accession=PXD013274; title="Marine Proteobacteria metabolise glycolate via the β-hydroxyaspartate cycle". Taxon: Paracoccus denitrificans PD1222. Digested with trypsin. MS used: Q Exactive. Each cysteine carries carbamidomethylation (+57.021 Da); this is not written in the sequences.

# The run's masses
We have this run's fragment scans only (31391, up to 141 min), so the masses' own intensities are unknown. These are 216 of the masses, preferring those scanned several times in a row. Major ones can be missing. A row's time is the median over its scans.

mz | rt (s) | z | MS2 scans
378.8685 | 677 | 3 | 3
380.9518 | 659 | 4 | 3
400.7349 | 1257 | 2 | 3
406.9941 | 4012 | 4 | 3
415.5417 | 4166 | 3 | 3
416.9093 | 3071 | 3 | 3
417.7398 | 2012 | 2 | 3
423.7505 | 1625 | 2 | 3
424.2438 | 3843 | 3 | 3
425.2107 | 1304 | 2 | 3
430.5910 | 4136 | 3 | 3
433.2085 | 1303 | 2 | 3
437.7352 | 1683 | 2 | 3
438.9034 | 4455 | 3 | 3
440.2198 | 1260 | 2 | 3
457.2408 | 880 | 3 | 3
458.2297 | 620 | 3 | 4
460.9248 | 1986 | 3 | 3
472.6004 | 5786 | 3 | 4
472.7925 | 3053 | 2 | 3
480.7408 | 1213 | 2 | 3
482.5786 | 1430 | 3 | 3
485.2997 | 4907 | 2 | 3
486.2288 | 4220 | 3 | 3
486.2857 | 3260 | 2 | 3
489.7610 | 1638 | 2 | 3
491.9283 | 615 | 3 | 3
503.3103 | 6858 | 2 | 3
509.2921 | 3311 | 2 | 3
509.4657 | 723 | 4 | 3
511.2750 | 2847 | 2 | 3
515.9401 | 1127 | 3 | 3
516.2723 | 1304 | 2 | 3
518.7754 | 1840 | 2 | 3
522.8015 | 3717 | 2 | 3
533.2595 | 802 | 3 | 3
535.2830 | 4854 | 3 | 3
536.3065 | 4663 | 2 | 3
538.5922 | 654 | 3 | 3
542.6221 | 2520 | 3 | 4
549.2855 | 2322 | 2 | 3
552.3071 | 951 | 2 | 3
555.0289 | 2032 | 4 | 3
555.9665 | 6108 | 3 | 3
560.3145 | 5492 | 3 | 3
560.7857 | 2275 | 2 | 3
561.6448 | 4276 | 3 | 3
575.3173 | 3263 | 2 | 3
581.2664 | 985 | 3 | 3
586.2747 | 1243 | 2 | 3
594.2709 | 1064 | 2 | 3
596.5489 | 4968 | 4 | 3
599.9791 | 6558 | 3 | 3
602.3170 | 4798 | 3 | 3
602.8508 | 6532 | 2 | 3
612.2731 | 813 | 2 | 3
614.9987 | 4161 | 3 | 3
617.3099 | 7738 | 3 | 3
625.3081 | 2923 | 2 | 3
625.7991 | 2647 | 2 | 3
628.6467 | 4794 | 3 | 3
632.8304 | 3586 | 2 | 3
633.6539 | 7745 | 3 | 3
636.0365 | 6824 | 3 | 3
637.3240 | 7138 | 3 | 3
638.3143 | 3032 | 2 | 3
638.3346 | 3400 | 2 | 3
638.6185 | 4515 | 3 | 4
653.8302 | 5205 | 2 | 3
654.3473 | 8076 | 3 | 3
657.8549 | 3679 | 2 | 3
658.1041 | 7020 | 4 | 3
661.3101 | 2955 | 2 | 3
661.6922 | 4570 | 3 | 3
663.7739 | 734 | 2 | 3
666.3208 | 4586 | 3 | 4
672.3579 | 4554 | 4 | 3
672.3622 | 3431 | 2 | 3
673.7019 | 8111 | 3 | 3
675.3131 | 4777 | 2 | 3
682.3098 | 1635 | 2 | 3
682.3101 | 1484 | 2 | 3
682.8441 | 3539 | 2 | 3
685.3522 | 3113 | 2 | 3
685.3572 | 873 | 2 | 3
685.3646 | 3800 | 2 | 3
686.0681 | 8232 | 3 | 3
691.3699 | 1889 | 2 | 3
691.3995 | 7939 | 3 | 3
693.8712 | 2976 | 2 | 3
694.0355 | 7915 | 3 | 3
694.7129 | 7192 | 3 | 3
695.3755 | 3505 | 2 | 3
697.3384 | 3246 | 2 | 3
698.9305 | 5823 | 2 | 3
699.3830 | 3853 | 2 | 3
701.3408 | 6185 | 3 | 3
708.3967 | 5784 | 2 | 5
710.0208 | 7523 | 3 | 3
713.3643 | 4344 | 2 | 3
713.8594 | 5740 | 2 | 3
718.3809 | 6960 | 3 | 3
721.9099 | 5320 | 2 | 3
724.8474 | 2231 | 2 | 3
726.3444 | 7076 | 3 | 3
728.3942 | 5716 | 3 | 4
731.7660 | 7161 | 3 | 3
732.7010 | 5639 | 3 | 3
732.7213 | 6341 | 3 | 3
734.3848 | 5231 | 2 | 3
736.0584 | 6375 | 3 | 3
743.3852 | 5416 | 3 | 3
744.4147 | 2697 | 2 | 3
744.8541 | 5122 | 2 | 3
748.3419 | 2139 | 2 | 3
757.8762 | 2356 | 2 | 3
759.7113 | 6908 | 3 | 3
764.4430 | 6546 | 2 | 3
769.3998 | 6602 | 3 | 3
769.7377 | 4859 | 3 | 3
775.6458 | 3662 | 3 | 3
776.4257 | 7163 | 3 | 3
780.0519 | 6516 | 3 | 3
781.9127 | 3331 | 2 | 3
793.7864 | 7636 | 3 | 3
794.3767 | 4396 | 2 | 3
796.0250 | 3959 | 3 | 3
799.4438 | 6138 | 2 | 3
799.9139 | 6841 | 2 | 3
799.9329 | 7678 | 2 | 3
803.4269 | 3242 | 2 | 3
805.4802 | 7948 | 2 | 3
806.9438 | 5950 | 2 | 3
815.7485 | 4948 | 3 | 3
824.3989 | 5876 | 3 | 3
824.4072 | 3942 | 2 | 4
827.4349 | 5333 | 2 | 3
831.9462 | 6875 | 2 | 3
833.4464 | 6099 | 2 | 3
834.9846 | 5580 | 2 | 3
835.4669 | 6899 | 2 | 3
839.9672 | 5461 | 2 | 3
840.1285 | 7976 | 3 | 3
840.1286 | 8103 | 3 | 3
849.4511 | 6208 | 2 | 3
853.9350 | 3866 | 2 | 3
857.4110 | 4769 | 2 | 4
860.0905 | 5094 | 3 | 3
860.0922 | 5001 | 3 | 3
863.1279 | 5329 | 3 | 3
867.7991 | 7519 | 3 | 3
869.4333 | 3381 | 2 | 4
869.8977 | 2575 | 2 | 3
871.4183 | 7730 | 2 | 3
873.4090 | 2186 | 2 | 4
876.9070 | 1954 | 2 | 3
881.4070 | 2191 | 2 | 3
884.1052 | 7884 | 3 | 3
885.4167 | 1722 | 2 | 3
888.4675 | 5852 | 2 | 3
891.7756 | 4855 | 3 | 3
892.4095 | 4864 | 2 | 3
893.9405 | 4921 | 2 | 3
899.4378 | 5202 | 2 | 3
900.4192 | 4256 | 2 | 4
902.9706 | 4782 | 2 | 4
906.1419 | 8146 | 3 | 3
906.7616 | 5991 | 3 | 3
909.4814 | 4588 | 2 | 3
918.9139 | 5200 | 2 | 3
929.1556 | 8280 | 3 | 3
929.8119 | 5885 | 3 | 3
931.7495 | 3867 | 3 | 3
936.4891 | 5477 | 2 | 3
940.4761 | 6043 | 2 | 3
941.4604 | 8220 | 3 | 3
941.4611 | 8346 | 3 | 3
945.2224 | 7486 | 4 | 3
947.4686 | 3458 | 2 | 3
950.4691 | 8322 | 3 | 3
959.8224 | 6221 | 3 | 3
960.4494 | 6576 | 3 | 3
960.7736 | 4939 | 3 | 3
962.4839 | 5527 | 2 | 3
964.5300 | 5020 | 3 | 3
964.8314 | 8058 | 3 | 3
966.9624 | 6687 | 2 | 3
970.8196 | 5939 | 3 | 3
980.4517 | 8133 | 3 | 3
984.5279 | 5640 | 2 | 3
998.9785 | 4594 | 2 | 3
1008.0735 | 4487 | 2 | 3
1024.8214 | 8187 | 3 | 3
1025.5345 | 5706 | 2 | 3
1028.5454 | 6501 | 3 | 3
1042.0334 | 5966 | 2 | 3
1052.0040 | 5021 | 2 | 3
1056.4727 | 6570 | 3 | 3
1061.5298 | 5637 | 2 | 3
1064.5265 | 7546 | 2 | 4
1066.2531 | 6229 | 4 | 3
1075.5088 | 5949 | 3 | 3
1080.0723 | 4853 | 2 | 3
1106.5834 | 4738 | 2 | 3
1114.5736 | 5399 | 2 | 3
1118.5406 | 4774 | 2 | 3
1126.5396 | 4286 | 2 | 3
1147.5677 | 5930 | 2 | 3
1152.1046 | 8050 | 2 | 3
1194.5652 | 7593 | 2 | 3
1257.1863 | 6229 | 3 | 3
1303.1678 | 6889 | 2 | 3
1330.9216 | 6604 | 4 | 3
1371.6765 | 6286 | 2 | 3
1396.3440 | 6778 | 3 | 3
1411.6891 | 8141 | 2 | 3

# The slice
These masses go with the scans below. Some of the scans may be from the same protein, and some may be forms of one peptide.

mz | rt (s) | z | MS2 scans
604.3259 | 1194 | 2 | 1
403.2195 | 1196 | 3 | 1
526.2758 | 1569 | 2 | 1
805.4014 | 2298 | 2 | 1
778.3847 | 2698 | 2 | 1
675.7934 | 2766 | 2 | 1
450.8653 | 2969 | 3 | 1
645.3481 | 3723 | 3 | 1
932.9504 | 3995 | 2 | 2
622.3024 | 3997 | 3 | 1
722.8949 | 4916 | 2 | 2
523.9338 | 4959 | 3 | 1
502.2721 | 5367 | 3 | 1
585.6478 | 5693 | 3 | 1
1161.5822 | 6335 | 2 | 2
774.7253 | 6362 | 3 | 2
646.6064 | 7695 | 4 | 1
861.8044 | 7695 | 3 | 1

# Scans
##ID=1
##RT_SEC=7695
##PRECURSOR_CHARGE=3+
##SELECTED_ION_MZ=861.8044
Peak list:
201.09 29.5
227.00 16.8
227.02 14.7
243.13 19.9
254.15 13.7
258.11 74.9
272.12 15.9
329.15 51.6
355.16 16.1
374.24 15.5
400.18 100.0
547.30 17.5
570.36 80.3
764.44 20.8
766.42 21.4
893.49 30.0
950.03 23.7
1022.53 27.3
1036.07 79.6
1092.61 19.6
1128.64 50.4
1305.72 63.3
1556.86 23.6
Peptide: GAEAAITALMVHLGLLEEGHPVVQK [90%]
Fragment assignments: 201.09 internal AE, 243.13 internal LE, 258.11 b3, 272.12 internal AEA, 329.15 b4, 374.24 y3, 400.18 b5, 570.36 y5, 764.44 y7, 893.49 y8, 950.03 y17 2+, 1022.53 y9, 1036.07 y19 2+, 1092.61 y20 2+, 1305.72 y12

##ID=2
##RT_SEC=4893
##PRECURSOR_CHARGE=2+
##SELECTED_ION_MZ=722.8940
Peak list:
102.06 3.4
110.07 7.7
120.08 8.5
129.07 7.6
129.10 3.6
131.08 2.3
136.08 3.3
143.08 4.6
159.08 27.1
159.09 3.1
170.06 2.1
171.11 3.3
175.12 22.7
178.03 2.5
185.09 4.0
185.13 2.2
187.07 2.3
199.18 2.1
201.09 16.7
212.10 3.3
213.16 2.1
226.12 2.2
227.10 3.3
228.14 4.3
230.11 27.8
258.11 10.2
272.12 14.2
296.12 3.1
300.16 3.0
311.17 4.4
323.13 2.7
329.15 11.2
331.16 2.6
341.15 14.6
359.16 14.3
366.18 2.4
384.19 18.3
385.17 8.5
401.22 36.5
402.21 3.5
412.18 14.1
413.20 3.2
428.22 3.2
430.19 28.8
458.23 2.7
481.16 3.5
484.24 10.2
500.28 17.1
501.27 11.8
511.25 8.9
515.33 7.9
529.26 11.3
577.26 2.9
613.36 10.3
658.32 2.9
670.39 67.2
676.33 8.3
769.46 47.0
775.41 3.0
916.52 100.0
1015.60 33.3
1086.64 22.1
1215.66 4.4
Peptide: TGAEAVFVGIVPER [99%]
Fragment assignments: 102.06 immonium E, 120.08 immonium F, 129.07 internal GA, 131.08 a2, 159.08 b2, 171.11 internal AV, 175.12 y1, 201.09 internal AE, 212.10 b3-H2O, 213.16 internal IV, 227.10 internal PE, 230.11 b3, 258.11 internal GAE, 272.12 internal AEA, 300.16 internal EAV, 329.15 internal GAEA, 331.16 a4, 341.15 b4-H2O, 359.16 b4, 384.19 y3-NH3, 401.22 y3, 412.18 b5-H2O, 430.19 b5, 500.28 y4, 511.25 b6-H2O, 529.26 b6, 613.36 y5, 658.32 b7-H2O, 670.39 y6, 676.33 b7, 769.46 y7, 775.41 b8, 916.52 y8, 1015.60 y9, 1086.64 y10, 1215.66 y11

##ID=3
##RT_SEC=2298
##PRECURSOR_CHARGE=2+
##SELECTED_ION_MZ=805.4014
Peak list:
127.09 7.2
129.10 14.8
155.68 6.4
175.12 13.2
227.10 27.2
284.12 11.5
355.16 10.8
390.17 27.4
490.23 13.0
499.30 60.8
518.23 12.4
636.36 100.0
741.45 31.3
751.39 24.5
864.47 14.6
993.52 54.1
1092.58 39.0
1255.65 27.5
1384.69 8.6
Peptide: AGPEYVEIDHPVQR [99%]
Fragment assignments: 175.12 y1, 227.10 internal PE, 284.12 internal GPE, 355.16 b4, 390.17 internal PEY, 490.23 a5, 499.30 y4, 518.23 b5, 636.36 y5, 751.39 y6, 864.47 y7, 993.52 y8, 1092.58 y9, 1255.65 y10, 1384.69 y11

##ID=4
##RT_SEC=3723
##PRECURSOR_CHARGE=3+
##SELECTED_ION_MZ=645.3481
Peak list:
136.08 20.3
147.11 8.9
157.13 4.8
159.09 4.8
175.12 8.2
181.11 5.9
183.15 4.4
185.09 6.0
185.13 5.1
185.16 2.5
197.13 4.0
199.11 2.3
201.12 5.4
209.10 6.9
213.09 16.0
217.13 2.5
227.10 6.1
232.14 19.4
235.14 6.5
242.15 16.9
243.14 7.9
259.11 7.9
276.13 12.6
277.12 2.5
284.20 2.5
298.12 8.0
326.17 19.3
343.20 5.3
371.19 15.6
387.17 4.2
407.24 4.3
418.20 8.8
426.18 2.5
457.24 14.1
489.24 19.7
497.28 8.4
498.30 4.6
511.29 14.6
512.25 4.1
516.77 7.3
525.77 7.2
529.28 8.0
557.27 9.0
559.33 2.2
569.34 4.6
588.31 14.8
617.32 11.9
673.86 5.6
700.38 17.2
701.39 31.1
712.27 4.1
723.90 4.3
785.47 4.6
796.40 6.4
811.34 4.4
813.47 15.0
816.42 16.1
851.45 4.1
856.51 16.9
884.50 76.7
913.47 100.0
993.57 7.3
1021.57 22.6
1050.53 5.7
Peptide: RLVEAMLAHPDLVAGEGR [99%]
Fragment assignments: 157.13 internal LA-CO, 175.12 y1, 181.11 internal AH-CO, 185.09 internal PD-CO, 185.13 internal LA, 209.10 internal AH, 213.09 internal PD, 232.14 y2, 284.20 internal LVA, 326.17 internal PDL, 407.24 b7 2+, 418.20 y4, 457.24 y9 2+, 489.24 y5, 498.30 b4, 511.29 b9 2+, 516.77 y10-H2O 2+, 525.77 y10 2+, 569.34 b5, 588.31 y6, 617.32 b11 2+, 673.86 b12 2+, 700.38 b6, 701.39 y7, 785.47 a7, 813.47 b7, 816.42 y8, 856.51 a8, 884.50 b8, 913.47 y9, 993.57 a9, 1021.57 b9, 1050.53 y10

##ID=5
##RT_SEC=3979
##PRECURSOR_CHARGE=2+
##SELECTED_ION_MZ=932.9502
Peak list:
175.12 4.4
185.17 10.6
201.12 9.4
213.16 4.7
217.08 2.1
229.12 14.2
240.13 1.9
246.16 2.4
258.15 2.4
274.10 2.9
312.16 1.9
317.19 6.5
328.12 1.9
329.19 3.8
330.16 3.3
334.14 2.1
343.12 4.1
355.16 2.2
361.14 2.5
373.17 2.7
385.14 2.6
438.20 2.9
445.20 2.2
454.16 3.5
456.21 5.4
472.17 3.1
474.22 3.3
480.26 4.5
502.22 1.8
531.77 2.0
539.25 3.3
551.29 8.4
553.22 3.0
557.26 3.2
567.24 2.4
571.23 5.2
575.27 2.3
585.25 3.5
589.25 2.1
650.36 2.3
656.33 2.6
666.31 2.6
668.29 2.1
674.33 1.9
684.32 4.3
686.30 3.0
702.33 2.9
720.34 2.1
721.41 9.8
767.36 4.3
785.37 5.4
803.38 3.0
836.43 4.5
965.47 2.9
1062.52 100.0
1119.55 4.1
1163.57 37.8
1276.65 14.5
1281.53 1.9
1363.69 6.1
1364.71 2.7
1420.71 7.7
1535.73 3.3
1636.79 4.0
Peptide: VETDGSLTPEDAVAYAAR [99%]
Fragment assignments: 175.12 y1, 201.12 a2, 217.08 internal TD, 229.12 b2, 240.13 internal GSL-H2O, 246.16 y2, 258.15 internal GSL, 274.10 internal TDG, 312.16 b3-H2O, 317.19 y3, 330.16 b3, 361.14 internal TDGS, 373.17 internal DGSL, 445.20 b4, 474.22 a5, 480.26 y4, 502.22 b5, 531.77 y10 2+, 551.29 y5, 571.23 b6-H2O, 589.25 b6, 650.36 y6, 674.33 a7, 684.32 b7-H2O, 702.33 b7, 721.41 y7, 785.37 b8-H2O, 803.38 b8, 836.43 y8, 965.47 y9, 1062.52 y10, 1163.57 y11, 1276.65 y12, 1363.69 y13, 1420.71 y14, 1535.73 y15, 1636.79 y16

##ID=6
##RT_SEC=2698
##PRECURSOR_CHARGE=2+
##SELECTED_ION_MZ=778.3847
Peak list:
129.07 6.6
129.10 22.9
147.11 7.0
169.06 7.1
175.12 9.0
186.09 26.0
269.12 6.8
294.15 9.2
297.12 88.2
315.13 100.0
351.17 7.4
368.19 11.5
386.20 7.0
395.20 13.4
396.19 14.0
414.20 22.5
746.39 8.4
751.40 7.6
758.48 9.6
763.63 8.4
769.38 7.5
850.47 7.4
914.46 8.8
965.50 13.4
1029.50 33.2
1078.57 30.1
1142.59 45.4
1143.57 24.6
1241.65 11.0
Peptide: EGQVLDYDKLTM[Oxidation]K [99%]
Fragment assignments: 129.10 y1-H2O, 147.11 y1, 169.06 b2-H2O, 186.09 internal GQ, 294.15 y2, 297.12 b3-H2O, 315.13 b3, 386.20 a4, 395.20 y3, 396.19 b4-H2O, 414.20 b4, 746.39 precursor-CH4SO 2+, 751.40 y6, 769.38 precursor-H2O 2+, 850.47 y7-CH4SO, 914.46 y7, 965.50 y8-CH4SO, 1029.50 y8, 1142.59 y9, 1143.57 b10-H2O, 1241.65 y10

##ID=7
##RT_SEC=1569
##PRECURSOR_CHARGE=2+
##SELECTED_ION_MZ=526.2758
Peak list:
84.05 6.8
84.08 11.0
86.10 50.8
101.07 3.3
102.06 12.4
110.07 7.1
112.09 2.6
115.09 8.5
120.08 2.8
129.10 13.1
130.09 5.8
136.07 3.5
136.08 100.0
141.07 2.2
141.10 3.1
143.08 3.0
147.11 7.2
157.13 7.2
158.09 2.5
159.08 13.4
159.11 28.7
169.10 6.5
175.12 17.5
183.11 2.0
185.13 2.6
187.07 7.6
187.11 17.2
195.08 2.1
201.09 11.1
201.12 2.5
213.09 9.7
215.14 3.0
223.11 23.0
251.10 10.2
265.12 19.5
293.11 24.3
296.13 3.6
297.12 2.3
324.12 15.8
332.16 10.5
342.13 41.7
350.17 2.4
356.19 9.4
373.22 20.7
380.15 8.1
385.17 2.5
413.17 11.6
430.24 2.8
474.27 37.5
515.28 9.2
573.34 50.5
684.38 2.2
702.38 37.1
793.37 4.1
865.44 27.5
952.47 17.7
Peptide: VSYEVTPTR [99%]
Fragment assignments: 84.05 immonium E-H2O, 102.06 immonium E, 112.09 immonium R-NH3, 136.08 immonium Y, 158.09 y1-NH3, 159.11 a2, 169.10 b2-H2O, 175.12 y1, 183.11 internal VT-H2O, 187.11 b2, 201.12 internal VT, 223.11 internal SY-CO, 251.10 internal SY, 265.12 internal YE-CO, 293.11 internal YE, 332.16 b3-H2O, 350.17 b3, 356.19 y3-NH3, 373.22 y3, 380.15 internal SYE, 474.27 y4, 573.34 y5, 702.38 y6, 865.44 y7, 952.47 y8

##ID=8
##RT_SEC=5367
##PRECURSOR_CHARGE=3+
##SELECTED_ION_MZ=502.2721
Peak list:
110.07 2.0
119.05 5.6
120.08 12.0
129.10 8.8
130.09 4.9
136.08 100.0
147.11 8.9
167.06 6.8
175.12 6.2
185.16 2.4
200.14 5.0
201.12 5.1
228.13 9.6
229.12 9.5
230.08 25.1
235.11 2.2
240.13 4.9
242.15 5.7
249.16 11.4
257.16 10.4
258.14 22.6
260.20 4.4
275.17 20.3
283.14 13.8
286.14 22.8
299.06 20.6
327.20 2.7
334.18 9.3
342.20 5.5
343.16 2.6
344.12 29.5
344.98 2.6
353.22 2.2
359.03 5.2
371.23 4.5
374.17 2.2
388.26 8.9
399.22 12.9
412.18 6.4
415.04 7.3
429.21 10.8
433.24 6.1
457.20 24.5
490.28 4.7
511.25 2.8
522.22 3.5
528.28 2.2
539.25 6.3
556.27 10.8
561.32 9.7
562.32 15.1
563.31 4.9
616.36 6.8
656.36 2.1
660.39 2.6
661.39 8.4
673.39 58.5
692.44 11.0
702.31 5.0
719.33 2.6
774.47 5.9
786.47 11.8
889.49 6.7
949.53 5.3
Peptide: NDNIVYIGDLIQK [99%]
Fragment assignments: 129.10 y1-H2O, 130.09 y1-NH3, 136.08 immonium Y, 147.11 y1, 200.14 internal NI-CO, 201.12 internal DL-CO, 228.13 internal NI, 229.12 internal DL, 230.08 b2, 242.15 internal IQ, 257.16 y2-H2O, 258.14 y2-NH3, 275.17 y2, 286.14 internal IGD, 327.20 internal NIV, 334.18 internal YIG, 342.20 internal DLI, 343.16 internal DNI, 344.12 b3, 371.23 y3-NH3, 388.26 y3, 399.22 internal IGDL, 429.21 a4, 433.24 internal VYIG, 457.20 b4, 528.28 a5, 539.25 b5-NH3, 556.27 b5, 616.36 y5, 656.36 y6-NH3, 673.39 y6, 702.31 b6-NH3, 719.33 b6, 786.47 y7, 949.53 y8

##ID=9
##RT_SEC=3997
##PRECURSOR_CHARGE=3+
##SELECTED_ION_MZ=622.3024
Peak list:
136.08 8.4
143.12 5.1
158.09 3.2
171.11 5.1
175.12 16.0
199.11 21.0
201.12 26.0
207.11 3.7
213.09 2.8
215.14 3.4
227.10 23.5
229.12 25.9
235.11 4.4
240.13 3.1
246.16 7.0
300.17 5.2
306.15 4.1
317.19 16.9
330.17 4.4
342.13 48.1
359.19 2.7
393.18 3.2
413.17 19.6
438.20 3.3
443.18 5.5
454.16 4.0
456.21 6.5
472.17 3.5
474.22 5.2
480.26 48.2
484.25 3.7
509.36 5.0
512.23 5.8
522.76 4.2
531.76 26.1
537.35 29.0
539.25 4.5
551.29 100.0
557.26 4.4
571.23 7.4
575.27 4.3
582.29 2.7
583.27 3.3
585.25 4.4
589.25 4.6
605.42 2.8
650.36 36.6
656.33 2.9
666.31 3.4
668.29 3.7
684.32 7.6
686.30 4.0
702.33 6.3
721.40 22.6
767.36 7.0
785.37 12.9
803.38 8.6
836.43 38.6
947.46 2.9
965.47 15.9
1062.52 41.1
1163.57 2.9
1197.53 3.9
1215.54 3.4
The same neutral mass as scan 5, at another charge and at about the same time. Shared peaks include scan 5's y5, y6, y7, y8, y9, y10, y10 2+ and y11.
Peptide: VETDGSLTPEDAVAYAAR [99%]
Fragment assignments: 136.08 immonium Y, 143.12 internal AV-CO, 158.09 y1-NH3, 171.11 internal AV, 175.12 y1, 199.11 internal TP, 201.12 a2, 207.11 internal AY-CO, 215.14 internal LT, 227.10 internal PE, 229.12 b2, 235.11 internal AY, 246.16 y2, 300.17 y3-NH3, 306.15 internal AYA, 317.19 y3, 330.17 b3, 342.13 internal PED, 359.19 internal GSLT, 413.17 internal PEDA, 443.18 internal TPED, 480.26 y4, 512.23 internal PEDAV, 522.76 y10-H2O 2+, 531.76 y10 2+, 551.29 y5, 571.23 b6-H2O, 582.29 y11 2+, 583.27 internal PEDAVA, 589.25 b6, 650.36 y6, 684.32 b7-H2O, 702.33 b7, 721.40 y7, 785.37 b8-H2O, 803.38 b8, 836.43 y8, 947.46 y9-H2O, 965.47 y9, 1062.52 y10, 1163.57 y11, 1197.53 b12-H2O, 1215.54 b12

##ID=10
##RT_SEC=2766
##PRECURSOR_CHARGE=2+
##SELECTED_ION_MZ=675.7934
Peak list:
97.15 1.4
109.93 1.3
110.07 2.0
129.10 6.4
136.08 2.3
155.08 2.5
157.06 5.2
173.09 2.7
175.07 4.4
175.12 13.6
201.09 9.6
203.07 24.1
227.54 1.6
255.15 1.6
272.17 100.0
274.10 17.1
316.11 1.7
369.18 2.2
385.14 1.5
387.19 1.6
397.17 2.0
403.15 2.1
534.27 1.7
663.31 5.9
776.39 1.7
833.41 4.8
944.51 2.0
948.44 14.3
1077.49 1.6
Peptide: SDAEDGLEFDPR [99%]
Fragment assignments: 173.09 internal AE-CO, 175.07 a2, 175.12 y1, 201.09 internal AE, 203.07 b2, 255.15 y2-NH3, 272.17 y2, 274.10 b3, 316.11 internal DAE, 385.14 b4-H2O, 387.19 y3, 403.15 b4, 534.27 y4, 663.31 y5, 776.39 y6, 833.41 y7, 948.44 y8, 1077.49 y9

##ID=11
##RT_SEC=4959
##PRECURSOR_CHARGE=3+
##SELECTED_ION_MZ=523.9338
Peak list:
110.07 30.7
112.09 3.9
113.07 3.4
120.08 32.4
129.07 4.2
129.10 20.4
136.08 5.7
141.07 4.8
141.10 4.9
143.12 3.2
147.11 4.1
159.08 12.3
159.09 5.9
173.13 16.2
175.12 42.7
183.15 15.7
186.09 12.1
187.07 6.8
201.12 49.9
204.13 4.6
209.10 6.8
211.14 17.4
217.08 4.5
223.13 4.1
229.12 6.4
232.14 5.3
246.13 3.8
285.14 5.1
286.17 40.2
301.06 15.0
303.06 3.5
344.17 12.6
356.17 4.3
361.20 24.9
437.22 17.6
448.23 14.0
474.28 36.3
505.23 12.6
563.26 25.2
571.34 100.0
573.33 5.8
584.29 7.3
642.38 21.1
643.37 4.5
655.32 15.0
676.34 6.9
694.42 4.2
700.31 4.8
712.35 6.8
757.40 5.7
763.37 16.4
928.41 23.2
Peptide: DLAHFAGTDAPLWR [99%]
Fragment assignments: 110.07 immonium H, 112.09 immonium R-NH3, 120.08 immonium F, 129.07 internal AG, 141.07 internal GT-H2O, 159.08 internal GT, 159.09 immonium W, 175.12 y1, 183.15 internal PL-CO, 187.07 internal DA, 201.12 a2, 209.10 internal AH, 211.14 internal PL, 217.08 internal TD, 229.12 b2, 285.14 internal HF, 286.17 y4 2+, 344.17 y2-NH3, 356.17 internal AHF, 361.20 y2, 437.22 b4, 474.28 y3, 571.34 y4, 584.29 b5, 642.38 y5, 655.32 b6, 712.35 b7, 757.40 y6, 928.41 b9
Looks chimeric with: GQLKPLGLSIDWSR/3 at m/z 523.96, with 186.09 b2, 448.23 y3, 563.26 y4, 676.34 y5, 694.42 b7, 763.37 y6

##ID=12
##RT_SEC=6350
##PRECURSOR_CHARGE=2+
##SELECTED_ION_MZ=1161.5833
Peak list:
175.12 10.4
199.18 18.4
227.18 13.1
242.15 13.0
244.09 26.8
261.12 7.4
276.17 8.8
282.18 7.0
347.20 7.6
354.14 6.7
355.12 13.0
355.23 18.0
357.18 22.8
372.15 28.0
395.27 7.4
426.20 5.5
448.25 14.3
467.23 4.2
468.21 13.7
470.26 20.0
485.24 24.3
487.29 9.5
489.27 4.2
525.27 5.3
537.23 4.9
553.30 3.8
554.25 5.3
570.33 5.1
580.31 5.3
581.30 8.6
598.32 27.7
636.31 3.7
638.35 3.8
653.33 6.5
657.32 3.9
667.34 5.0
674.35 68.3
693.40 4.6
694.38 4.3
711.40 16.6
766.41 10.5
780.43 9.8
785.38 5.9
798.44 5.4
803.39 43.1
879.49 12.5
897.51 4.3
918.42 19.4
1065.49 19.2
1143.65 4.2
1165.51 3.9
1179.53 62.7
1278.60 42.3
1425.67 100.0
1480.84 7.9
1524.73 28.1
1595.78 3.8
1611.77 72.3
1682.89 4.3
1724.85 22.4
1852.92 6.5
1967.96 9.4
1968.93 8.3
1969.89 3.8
Peptide: IIQDQLSVFVNFDEPETATR [99%]
Fragment assignments: 175.12 y1, 199.18 a2, 227.18 b2, 242.15 internal IQ, 244.09 internal QD, 276.17 y2, 347.20 y3, 355.23 b3, 357.18 internal IQD, 372.15 internal QDQ, 448.25 y4, 470.26 b4, 485.24 internal IQDQ, 570.33 a5, 580.31 b5-H2O, 581.30 b5-NH3, 598.32 b5, 657.32 y6-NH3, 674.35 y6, 693.40 b6-H2O, 694.38 b6-NH3, 711.40 b6, 780.43 b7-H2O, 785.38 y7-H2O, 798.44 b7, 803.39 y7, 879.49 b8-H2O, 897.51 b8, 918.42 y8, 1065.49 y9, 1143.65 b10, 1179.53 y10, 1278.60 y11, 1425.67 y12, 1524.73 y13, 1611.77 y14, 1724.85 y15, 1852.92 y16

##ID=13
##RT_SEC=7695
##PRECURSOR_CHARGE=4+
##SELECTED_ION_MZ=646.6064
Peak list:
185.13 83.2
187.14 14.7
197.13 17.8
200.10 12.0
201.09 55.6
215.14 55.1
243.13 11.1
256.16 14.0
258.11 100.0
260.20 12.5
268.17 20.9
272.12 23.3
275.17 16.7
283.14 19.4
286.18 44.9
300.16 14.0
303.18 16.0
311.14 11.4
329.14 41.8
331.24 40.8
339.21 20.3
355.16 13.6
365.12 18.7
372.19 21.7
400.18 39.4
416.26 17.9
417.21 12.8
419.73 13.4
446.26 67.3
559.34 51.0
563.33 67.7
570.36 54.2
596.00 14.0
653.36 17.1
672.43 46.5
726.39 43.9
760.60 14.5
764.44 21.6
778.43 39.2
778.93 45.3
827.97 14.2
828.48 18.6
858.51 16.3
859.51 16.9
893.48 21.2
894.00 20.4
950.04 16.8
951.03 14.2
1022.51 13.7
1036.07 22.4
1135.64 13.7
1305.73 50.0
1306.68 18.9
The same neutral mass as scan 1, at another charge and at about the same time. The peaks in common include that scan's b5, y5, y7, y8, y9, y12, y17 2+ and y19 2+.
Peptide: GAEAAITALMVHLGLLEEGHPVVQK [99%]
Fragment assignments: 256.16 internal AAI, 258.11 b3, 268.17 internal AIT-H2O, 272.12 internal AEA, 275.17 y2, 286.18 internal AIT, 311.14 b4-H2O, 329.14 b4, 372.19 a5, 400.18 b5, 570.36 y5, 596.00 y16 3+, 653.36 y12 2+, 764.44 y7, 778.43 y14 2+, 778.93 y14 2+ isotope, 827.97 y15 2+, 828.48 y15 2+ isotope, 893.48 y8, 950.04 y17 2+, 1022.51 y9, 1036.07 y19 2+, 1305.73 y12

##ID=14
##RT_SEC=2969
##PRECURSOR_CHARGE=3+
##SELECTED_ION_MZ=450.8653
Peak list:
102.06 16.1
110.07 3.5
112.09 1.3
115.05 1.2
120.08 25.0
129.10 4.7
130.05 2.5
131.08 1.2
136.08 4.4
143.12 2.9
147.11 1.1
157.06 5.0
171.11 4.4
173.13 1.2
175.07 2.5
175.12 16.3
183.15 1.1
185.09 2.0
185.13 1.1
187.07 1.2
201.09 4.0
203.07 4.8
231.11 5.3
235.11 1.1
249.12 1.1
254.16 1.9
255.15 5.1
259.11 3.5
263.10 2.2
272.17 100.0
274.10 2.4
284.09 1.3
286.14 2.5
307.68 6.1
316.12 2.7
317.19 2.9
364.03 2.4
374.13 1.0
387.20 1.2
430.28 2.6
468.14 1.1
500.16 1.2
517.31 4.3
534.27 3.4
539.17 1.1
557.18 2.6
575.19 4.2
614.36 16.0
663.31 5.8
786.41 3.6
Same neutral mass as scan 10, at another charge, but 3 min later. Shared peaks include that scan's b2, b3, y1, y2, y3, y4 and y5.
Peptide: SDAEDGLEFDPR [99%]
Fragment assignments: 102.06 immonium E, 112.09 immonium R-NH3, 120.08 immonium F, 143.12 internal GL-CO, 171.11 internal GL, 175.07 a2, 175.12 y1, 187.07 internal DA, 201.09 internal AE, 203.07 b2, 235.11 internal FD-CO, 254.16 y2-H2O, 255.15 y2-NH3, 263.10 internal FD, 272.17 y2, 274.10 b3, 286.14 internal DGL, 316.12 internal DAE, 387.20 y3, 500.16 b5-H2O, 534.27 y4, 557.18 b6-H2O, 575.19 b6, 663.31 y5

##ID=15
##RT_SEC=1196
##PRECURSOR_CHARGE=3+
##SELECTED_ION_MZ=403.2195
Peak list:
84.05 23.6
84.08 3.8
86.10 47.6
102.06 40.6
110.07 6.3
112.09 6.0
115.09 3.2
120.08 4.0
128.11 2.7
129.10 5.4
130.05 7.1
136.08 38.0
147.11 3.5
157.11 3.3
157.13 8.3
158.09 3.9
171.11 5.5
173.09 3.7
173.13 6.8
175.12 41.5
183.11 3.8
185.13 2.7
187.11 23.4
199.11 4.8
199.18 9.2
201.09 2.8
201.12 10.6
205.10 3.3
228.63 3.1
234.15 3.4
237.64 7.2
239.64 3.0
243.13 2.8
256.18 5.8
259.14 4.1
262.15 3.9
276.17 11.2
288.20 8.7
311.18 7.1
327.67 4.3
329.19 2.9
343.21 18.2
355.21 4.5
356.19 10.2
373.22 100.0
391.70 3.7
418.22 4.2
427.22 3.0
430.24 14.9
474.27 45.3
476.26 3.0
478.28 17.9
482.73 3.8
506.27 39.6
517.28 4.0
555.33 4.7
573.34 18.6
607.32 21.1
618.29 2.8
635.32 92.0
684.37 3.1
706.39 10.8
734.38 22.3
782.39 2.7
Relative to scan 7, this peptide measures about 156.10 Da heavier. Recurring here: scan 7's y1, y3, y4 and y5. Shifted by that mass: scan 7's b2 to 343.21 (b3 here), b3 to 506.27 (b4 here).
Peptide: RVSYEVTPTR [99%]
Fragment assignments: 84.05 immonium E-H2O, 102.06 immonium E, 112.09 immonium R-NH3, 136.08 immonium Y, 157.11 y1-H2O, 158.09 y1-NH3, 171.11 internal TP-CO, 173.13 internal VT-CO, 175.12 y1, 183.11 internal VT-H2O, 187.11 y3 2+, 199.11 internal TP, 201.12 internal VT, 228.63 y4-H2O 2+, 237.64 y4 2+, 256.18 b2, 259.14 y2-NH3, 276.17 y2, 343.21 b3, 355.21 y3-H2O, 356.19 y3-NH3, 373.22 y3, 418.22 b7 2+, 427.22 internal EVTP, 474.27 y4, 478.28 a4, 506.27 b4, 517.28 b9 2+, 555.33 y5-H2O, 573.34 y5, 607.32 a5, 618.29 b5-NH3, 635.32 b5, 684.37 y6-H2O, 706.39 a6, 734.38 b6

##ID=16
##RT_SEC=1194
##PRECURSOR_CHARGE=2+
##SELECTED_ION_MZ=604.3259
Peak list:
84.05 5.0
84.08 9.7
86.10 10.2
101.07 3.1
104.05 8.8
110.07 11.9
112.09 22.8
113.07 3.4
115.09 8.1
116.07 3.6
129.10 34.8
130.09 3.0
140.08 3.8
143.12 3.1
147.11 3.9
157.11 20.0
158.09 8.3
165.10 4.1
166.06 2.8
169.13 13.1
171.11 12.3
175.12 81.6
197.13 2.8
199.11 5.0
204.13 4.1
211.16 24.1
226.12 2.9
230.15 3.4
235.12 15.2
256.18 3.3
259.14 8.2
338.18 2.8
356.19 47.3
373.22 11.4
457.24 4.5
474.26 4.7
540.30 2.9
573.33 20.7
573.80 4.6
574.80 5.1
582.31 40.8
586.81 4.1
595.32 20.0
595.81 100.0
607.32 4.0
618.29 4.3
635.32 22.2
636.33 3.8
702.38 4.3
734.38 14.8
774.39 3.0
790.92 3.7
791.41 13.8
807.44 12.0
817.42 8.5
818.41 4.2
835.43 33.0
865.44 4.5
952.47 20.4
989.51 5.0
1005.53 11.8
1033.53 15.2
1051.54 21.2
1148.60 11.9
Same neutral mass as scan 15, at another charge and at about the same time. Recurring here: that scan's b2, b5, b6, y1, y3, y4 and y5.
Peptide: RVSYEVTPTR [99%]
Fragment assignments: 84.05 immonium E-H2O, 112.09 immonium R-NH3, 157.11 y1-H2O, 158.09 y1-NH3, 171.11 internal TP-CO, 175.12 y1, 199.11 internal TP, 256.18 b2, 259.14 y2-NH3, 356.19 y3-NH3, 373.22 y3, 457.24 y4-NH3, 474.26 y4, 573.33 y5, 595.32 precursor-H2O 2+, 595.81 precursor-NH3 2+, 607.32 a5, 618.29 b5-NH3, 635.32 b5, 702.38 y6, 734.38 b6, 817.42 b7-H2O, 818.41 b7-NH3, 835.43 b7, 865.44 y7, 952.47 y8, 1005.53 a9, 1033.53 b9, 1051.54 y9

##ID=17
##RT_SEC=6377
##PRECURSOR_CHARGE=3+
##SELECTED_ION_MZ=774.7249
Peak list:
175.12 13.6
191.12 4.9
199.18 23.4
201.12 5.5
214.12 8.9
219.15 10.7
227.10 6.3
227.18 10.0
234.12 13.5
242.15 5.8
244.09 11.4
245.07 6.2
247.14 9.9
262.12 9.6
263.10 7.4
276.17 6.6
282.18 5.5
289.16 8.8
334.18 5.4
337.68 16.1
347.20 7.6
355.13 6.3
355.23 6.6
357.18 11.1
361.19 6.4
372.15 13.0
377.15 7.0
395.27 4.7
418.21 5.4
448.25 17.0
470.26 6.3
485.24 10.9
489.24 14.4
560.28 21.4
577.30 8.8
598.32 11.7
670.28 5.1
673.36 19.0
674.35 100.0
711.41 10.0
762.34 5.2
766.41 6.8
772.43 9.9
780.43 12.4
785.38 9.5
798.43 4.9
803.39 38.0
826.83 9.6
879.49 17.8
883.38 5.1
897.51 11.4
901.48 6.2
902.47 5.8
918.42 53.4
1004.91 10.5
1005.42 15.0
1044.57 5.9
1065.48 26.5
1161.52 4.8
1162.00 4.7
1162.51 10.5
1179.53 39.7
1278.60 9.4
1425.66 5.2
Same neutral mass as scan 12, at another charge and at about the same time. Recurring here: scan 12's y4, y6, y7, y8, y9, y10, y11 and y12.
Peptide: IIQDQLSVFVNFDEPETATR [99%]
Fragment assignments: 175.12 y1, 199.18 a2, 201.12 internal LS, 214.12 internal VN, 219.15 internal VF-CO, 227.10 internal EP, 227.18 b2, 234.12 internal NF-CO, 242.15 internal IQ, 244.09 internal QD, 247.14 internal VF, 262.12 internal NF, 263.10 internal FD, 276.17 y2, 334.18 internal SVF, 337.68 y6 2+, 347.20 y3, 355.23 b3, 357.18 internal IQD, 361.19 internal FVN, 372.15 internal QDQ, 377.15 internal NFD, 448.25 y4, 470.26 b4, 485.24 internal IQDQ, 577.30 y5, 598.32 b5, 674.35 y6, 711.41 b6, 780.43 b7-H2O, 785.38 y7-H2O, 798.43 b7, 803.39 y7, 879.49 b8-H2O, 897.51 b8, 918.42 y8, 1044.57 b9, 1065.48 y9, 1161.52 y10-H2O, 1162.51 y10-NH3, 1179.53 y10, 1278.60 y11, 1425.66 y12
Looks chimeric with: NHGDSFHDPDHSYAALAGDLAEVIAAEGGR/4 at m/z 773.86, with 289.16 y3, 418.21 y4, 489.24 y5, 560.28 y6, 673.36 y7

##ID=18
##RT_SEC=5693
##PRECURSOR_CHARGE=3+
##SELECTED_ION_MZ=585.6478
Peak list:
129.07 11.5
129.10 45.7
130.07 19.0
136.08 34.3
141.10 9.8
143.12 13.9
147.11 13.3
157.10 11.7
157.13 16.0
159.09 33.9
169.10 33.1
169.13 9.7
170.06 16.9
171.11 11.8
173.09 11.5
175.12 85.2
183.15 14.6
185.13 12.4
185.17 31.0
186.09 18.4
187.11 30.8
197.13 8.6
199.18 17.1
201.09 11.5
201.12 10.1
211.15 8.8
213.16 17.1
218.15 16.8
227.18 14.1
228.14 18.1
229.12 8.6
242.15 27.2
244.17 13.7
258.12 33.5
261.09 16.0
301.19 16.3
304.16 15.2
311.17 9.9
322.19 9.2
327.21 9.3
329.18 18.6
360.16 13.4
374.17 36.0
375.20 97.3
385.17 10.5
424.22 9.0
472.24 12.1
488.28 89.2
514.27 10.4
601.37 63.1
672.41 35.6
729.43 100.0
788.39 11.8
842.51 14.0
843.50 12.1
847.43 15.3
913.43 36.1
Peptide: AGLSPASEAELGALIAER [99%]
Fragment assignments: 129.07 b2, 141.10 internal PA-CO, 143.12 internal GL-CO, 157.13 internal AL-CO, 169.10 internal PA, 171.11 internal GL, 173.09 internal EA-CO, 175.12 y1, 185.13 internal AL, 199.18 internal LI-CO, 201.09 internal EA, 201.12 internal LS, 227.18 internal LI, 242.15 b3, 301.19 y5 2+, 304.16 y2, 311.17 b4-H2O, 329.18 b4, 375.20 y3, 385.17 internal PASE, 488.28 y4, 601.37 y5, 672.41 y6, 729.43 y7, 842.51 y8, 913.43 b10

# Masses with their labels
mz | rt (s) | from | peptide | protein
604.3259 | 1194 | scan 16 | RVSYEVTPTR | rpoA
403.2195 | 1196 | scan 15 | RVSYEVTPTR | rpoA
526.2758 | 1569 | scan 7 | VSYEVTPTR | rpoA
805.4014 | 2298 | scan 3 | AGPEYVEIDHPVQR | Asparaginase (A1B4Z6)
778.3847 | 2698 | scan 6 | EGQVLDYDKLTM[Oxidation]K | rpoA
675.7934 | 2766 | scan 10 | SDAEDGLEFDPR | rpoA
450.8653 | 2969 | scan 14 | SDAEDGLEFDPR | rpoA
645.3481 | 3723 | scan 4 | RLVEAMLAHPDLVAGEGR | Asparaginase (A1B4Z6)
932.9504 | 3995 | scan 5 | VETDGSLTPEDAVAYAAR | rpoA
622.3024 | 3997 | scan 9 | VETDGSLTPEDAVAYAAR | rpoA
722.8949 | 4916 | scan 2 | TGAEAVFVGIVPER | Asparaginase (A1B4Z6)
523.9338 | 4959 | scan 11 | DLAHFAGTDAPLWR | FAD linked oxidase domain protein (A1BAB8)
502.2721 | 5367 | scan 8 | NDNIVYIGDLIQK | rpoA
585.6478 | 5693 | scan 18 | AGLSPASEAELGALIAER | FAD linked oxidase domain protein (A1BAB8)
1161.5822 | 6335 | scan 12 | IIQDQLSVFVNFDEPETATR | rpoA
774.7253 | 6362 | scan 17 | IIQDQLSVFVNFDEPETATR | rpoA
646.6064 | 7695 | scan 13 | GAEAAITALMVHLGLLEEGHPVVQK | Asparaginase (A1B4Z6)
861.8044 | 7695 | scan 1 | GAEAAITALMVHLGLLEEGHPVVQK | Asparaginase (A1B4Z6)

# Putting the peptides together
- Scans 1, 2, 3, 4 and 13: 4 peptides of Asparaginase (Pden_2503, A1B4Z6). These scans cover residues 149-162, 217-234, 251-264 and 279-303 of its 328 residues.
- Scans 5, 6, 7, 8, 9, 10, 12, 14, 15, 16 and 17: 7 peptides of DNA-directed RNA polymerase subunit alpha (rpoA, A1B052). These scans cover residues 181-253 and 273-285 of its 338 residues.
- Scans 11 and 18: 2 peptides of FAD linked oxidase domain protein (Pden_4398, A1BAB8). These scans cover residues 9-26 and 271-284 of its 377 residues.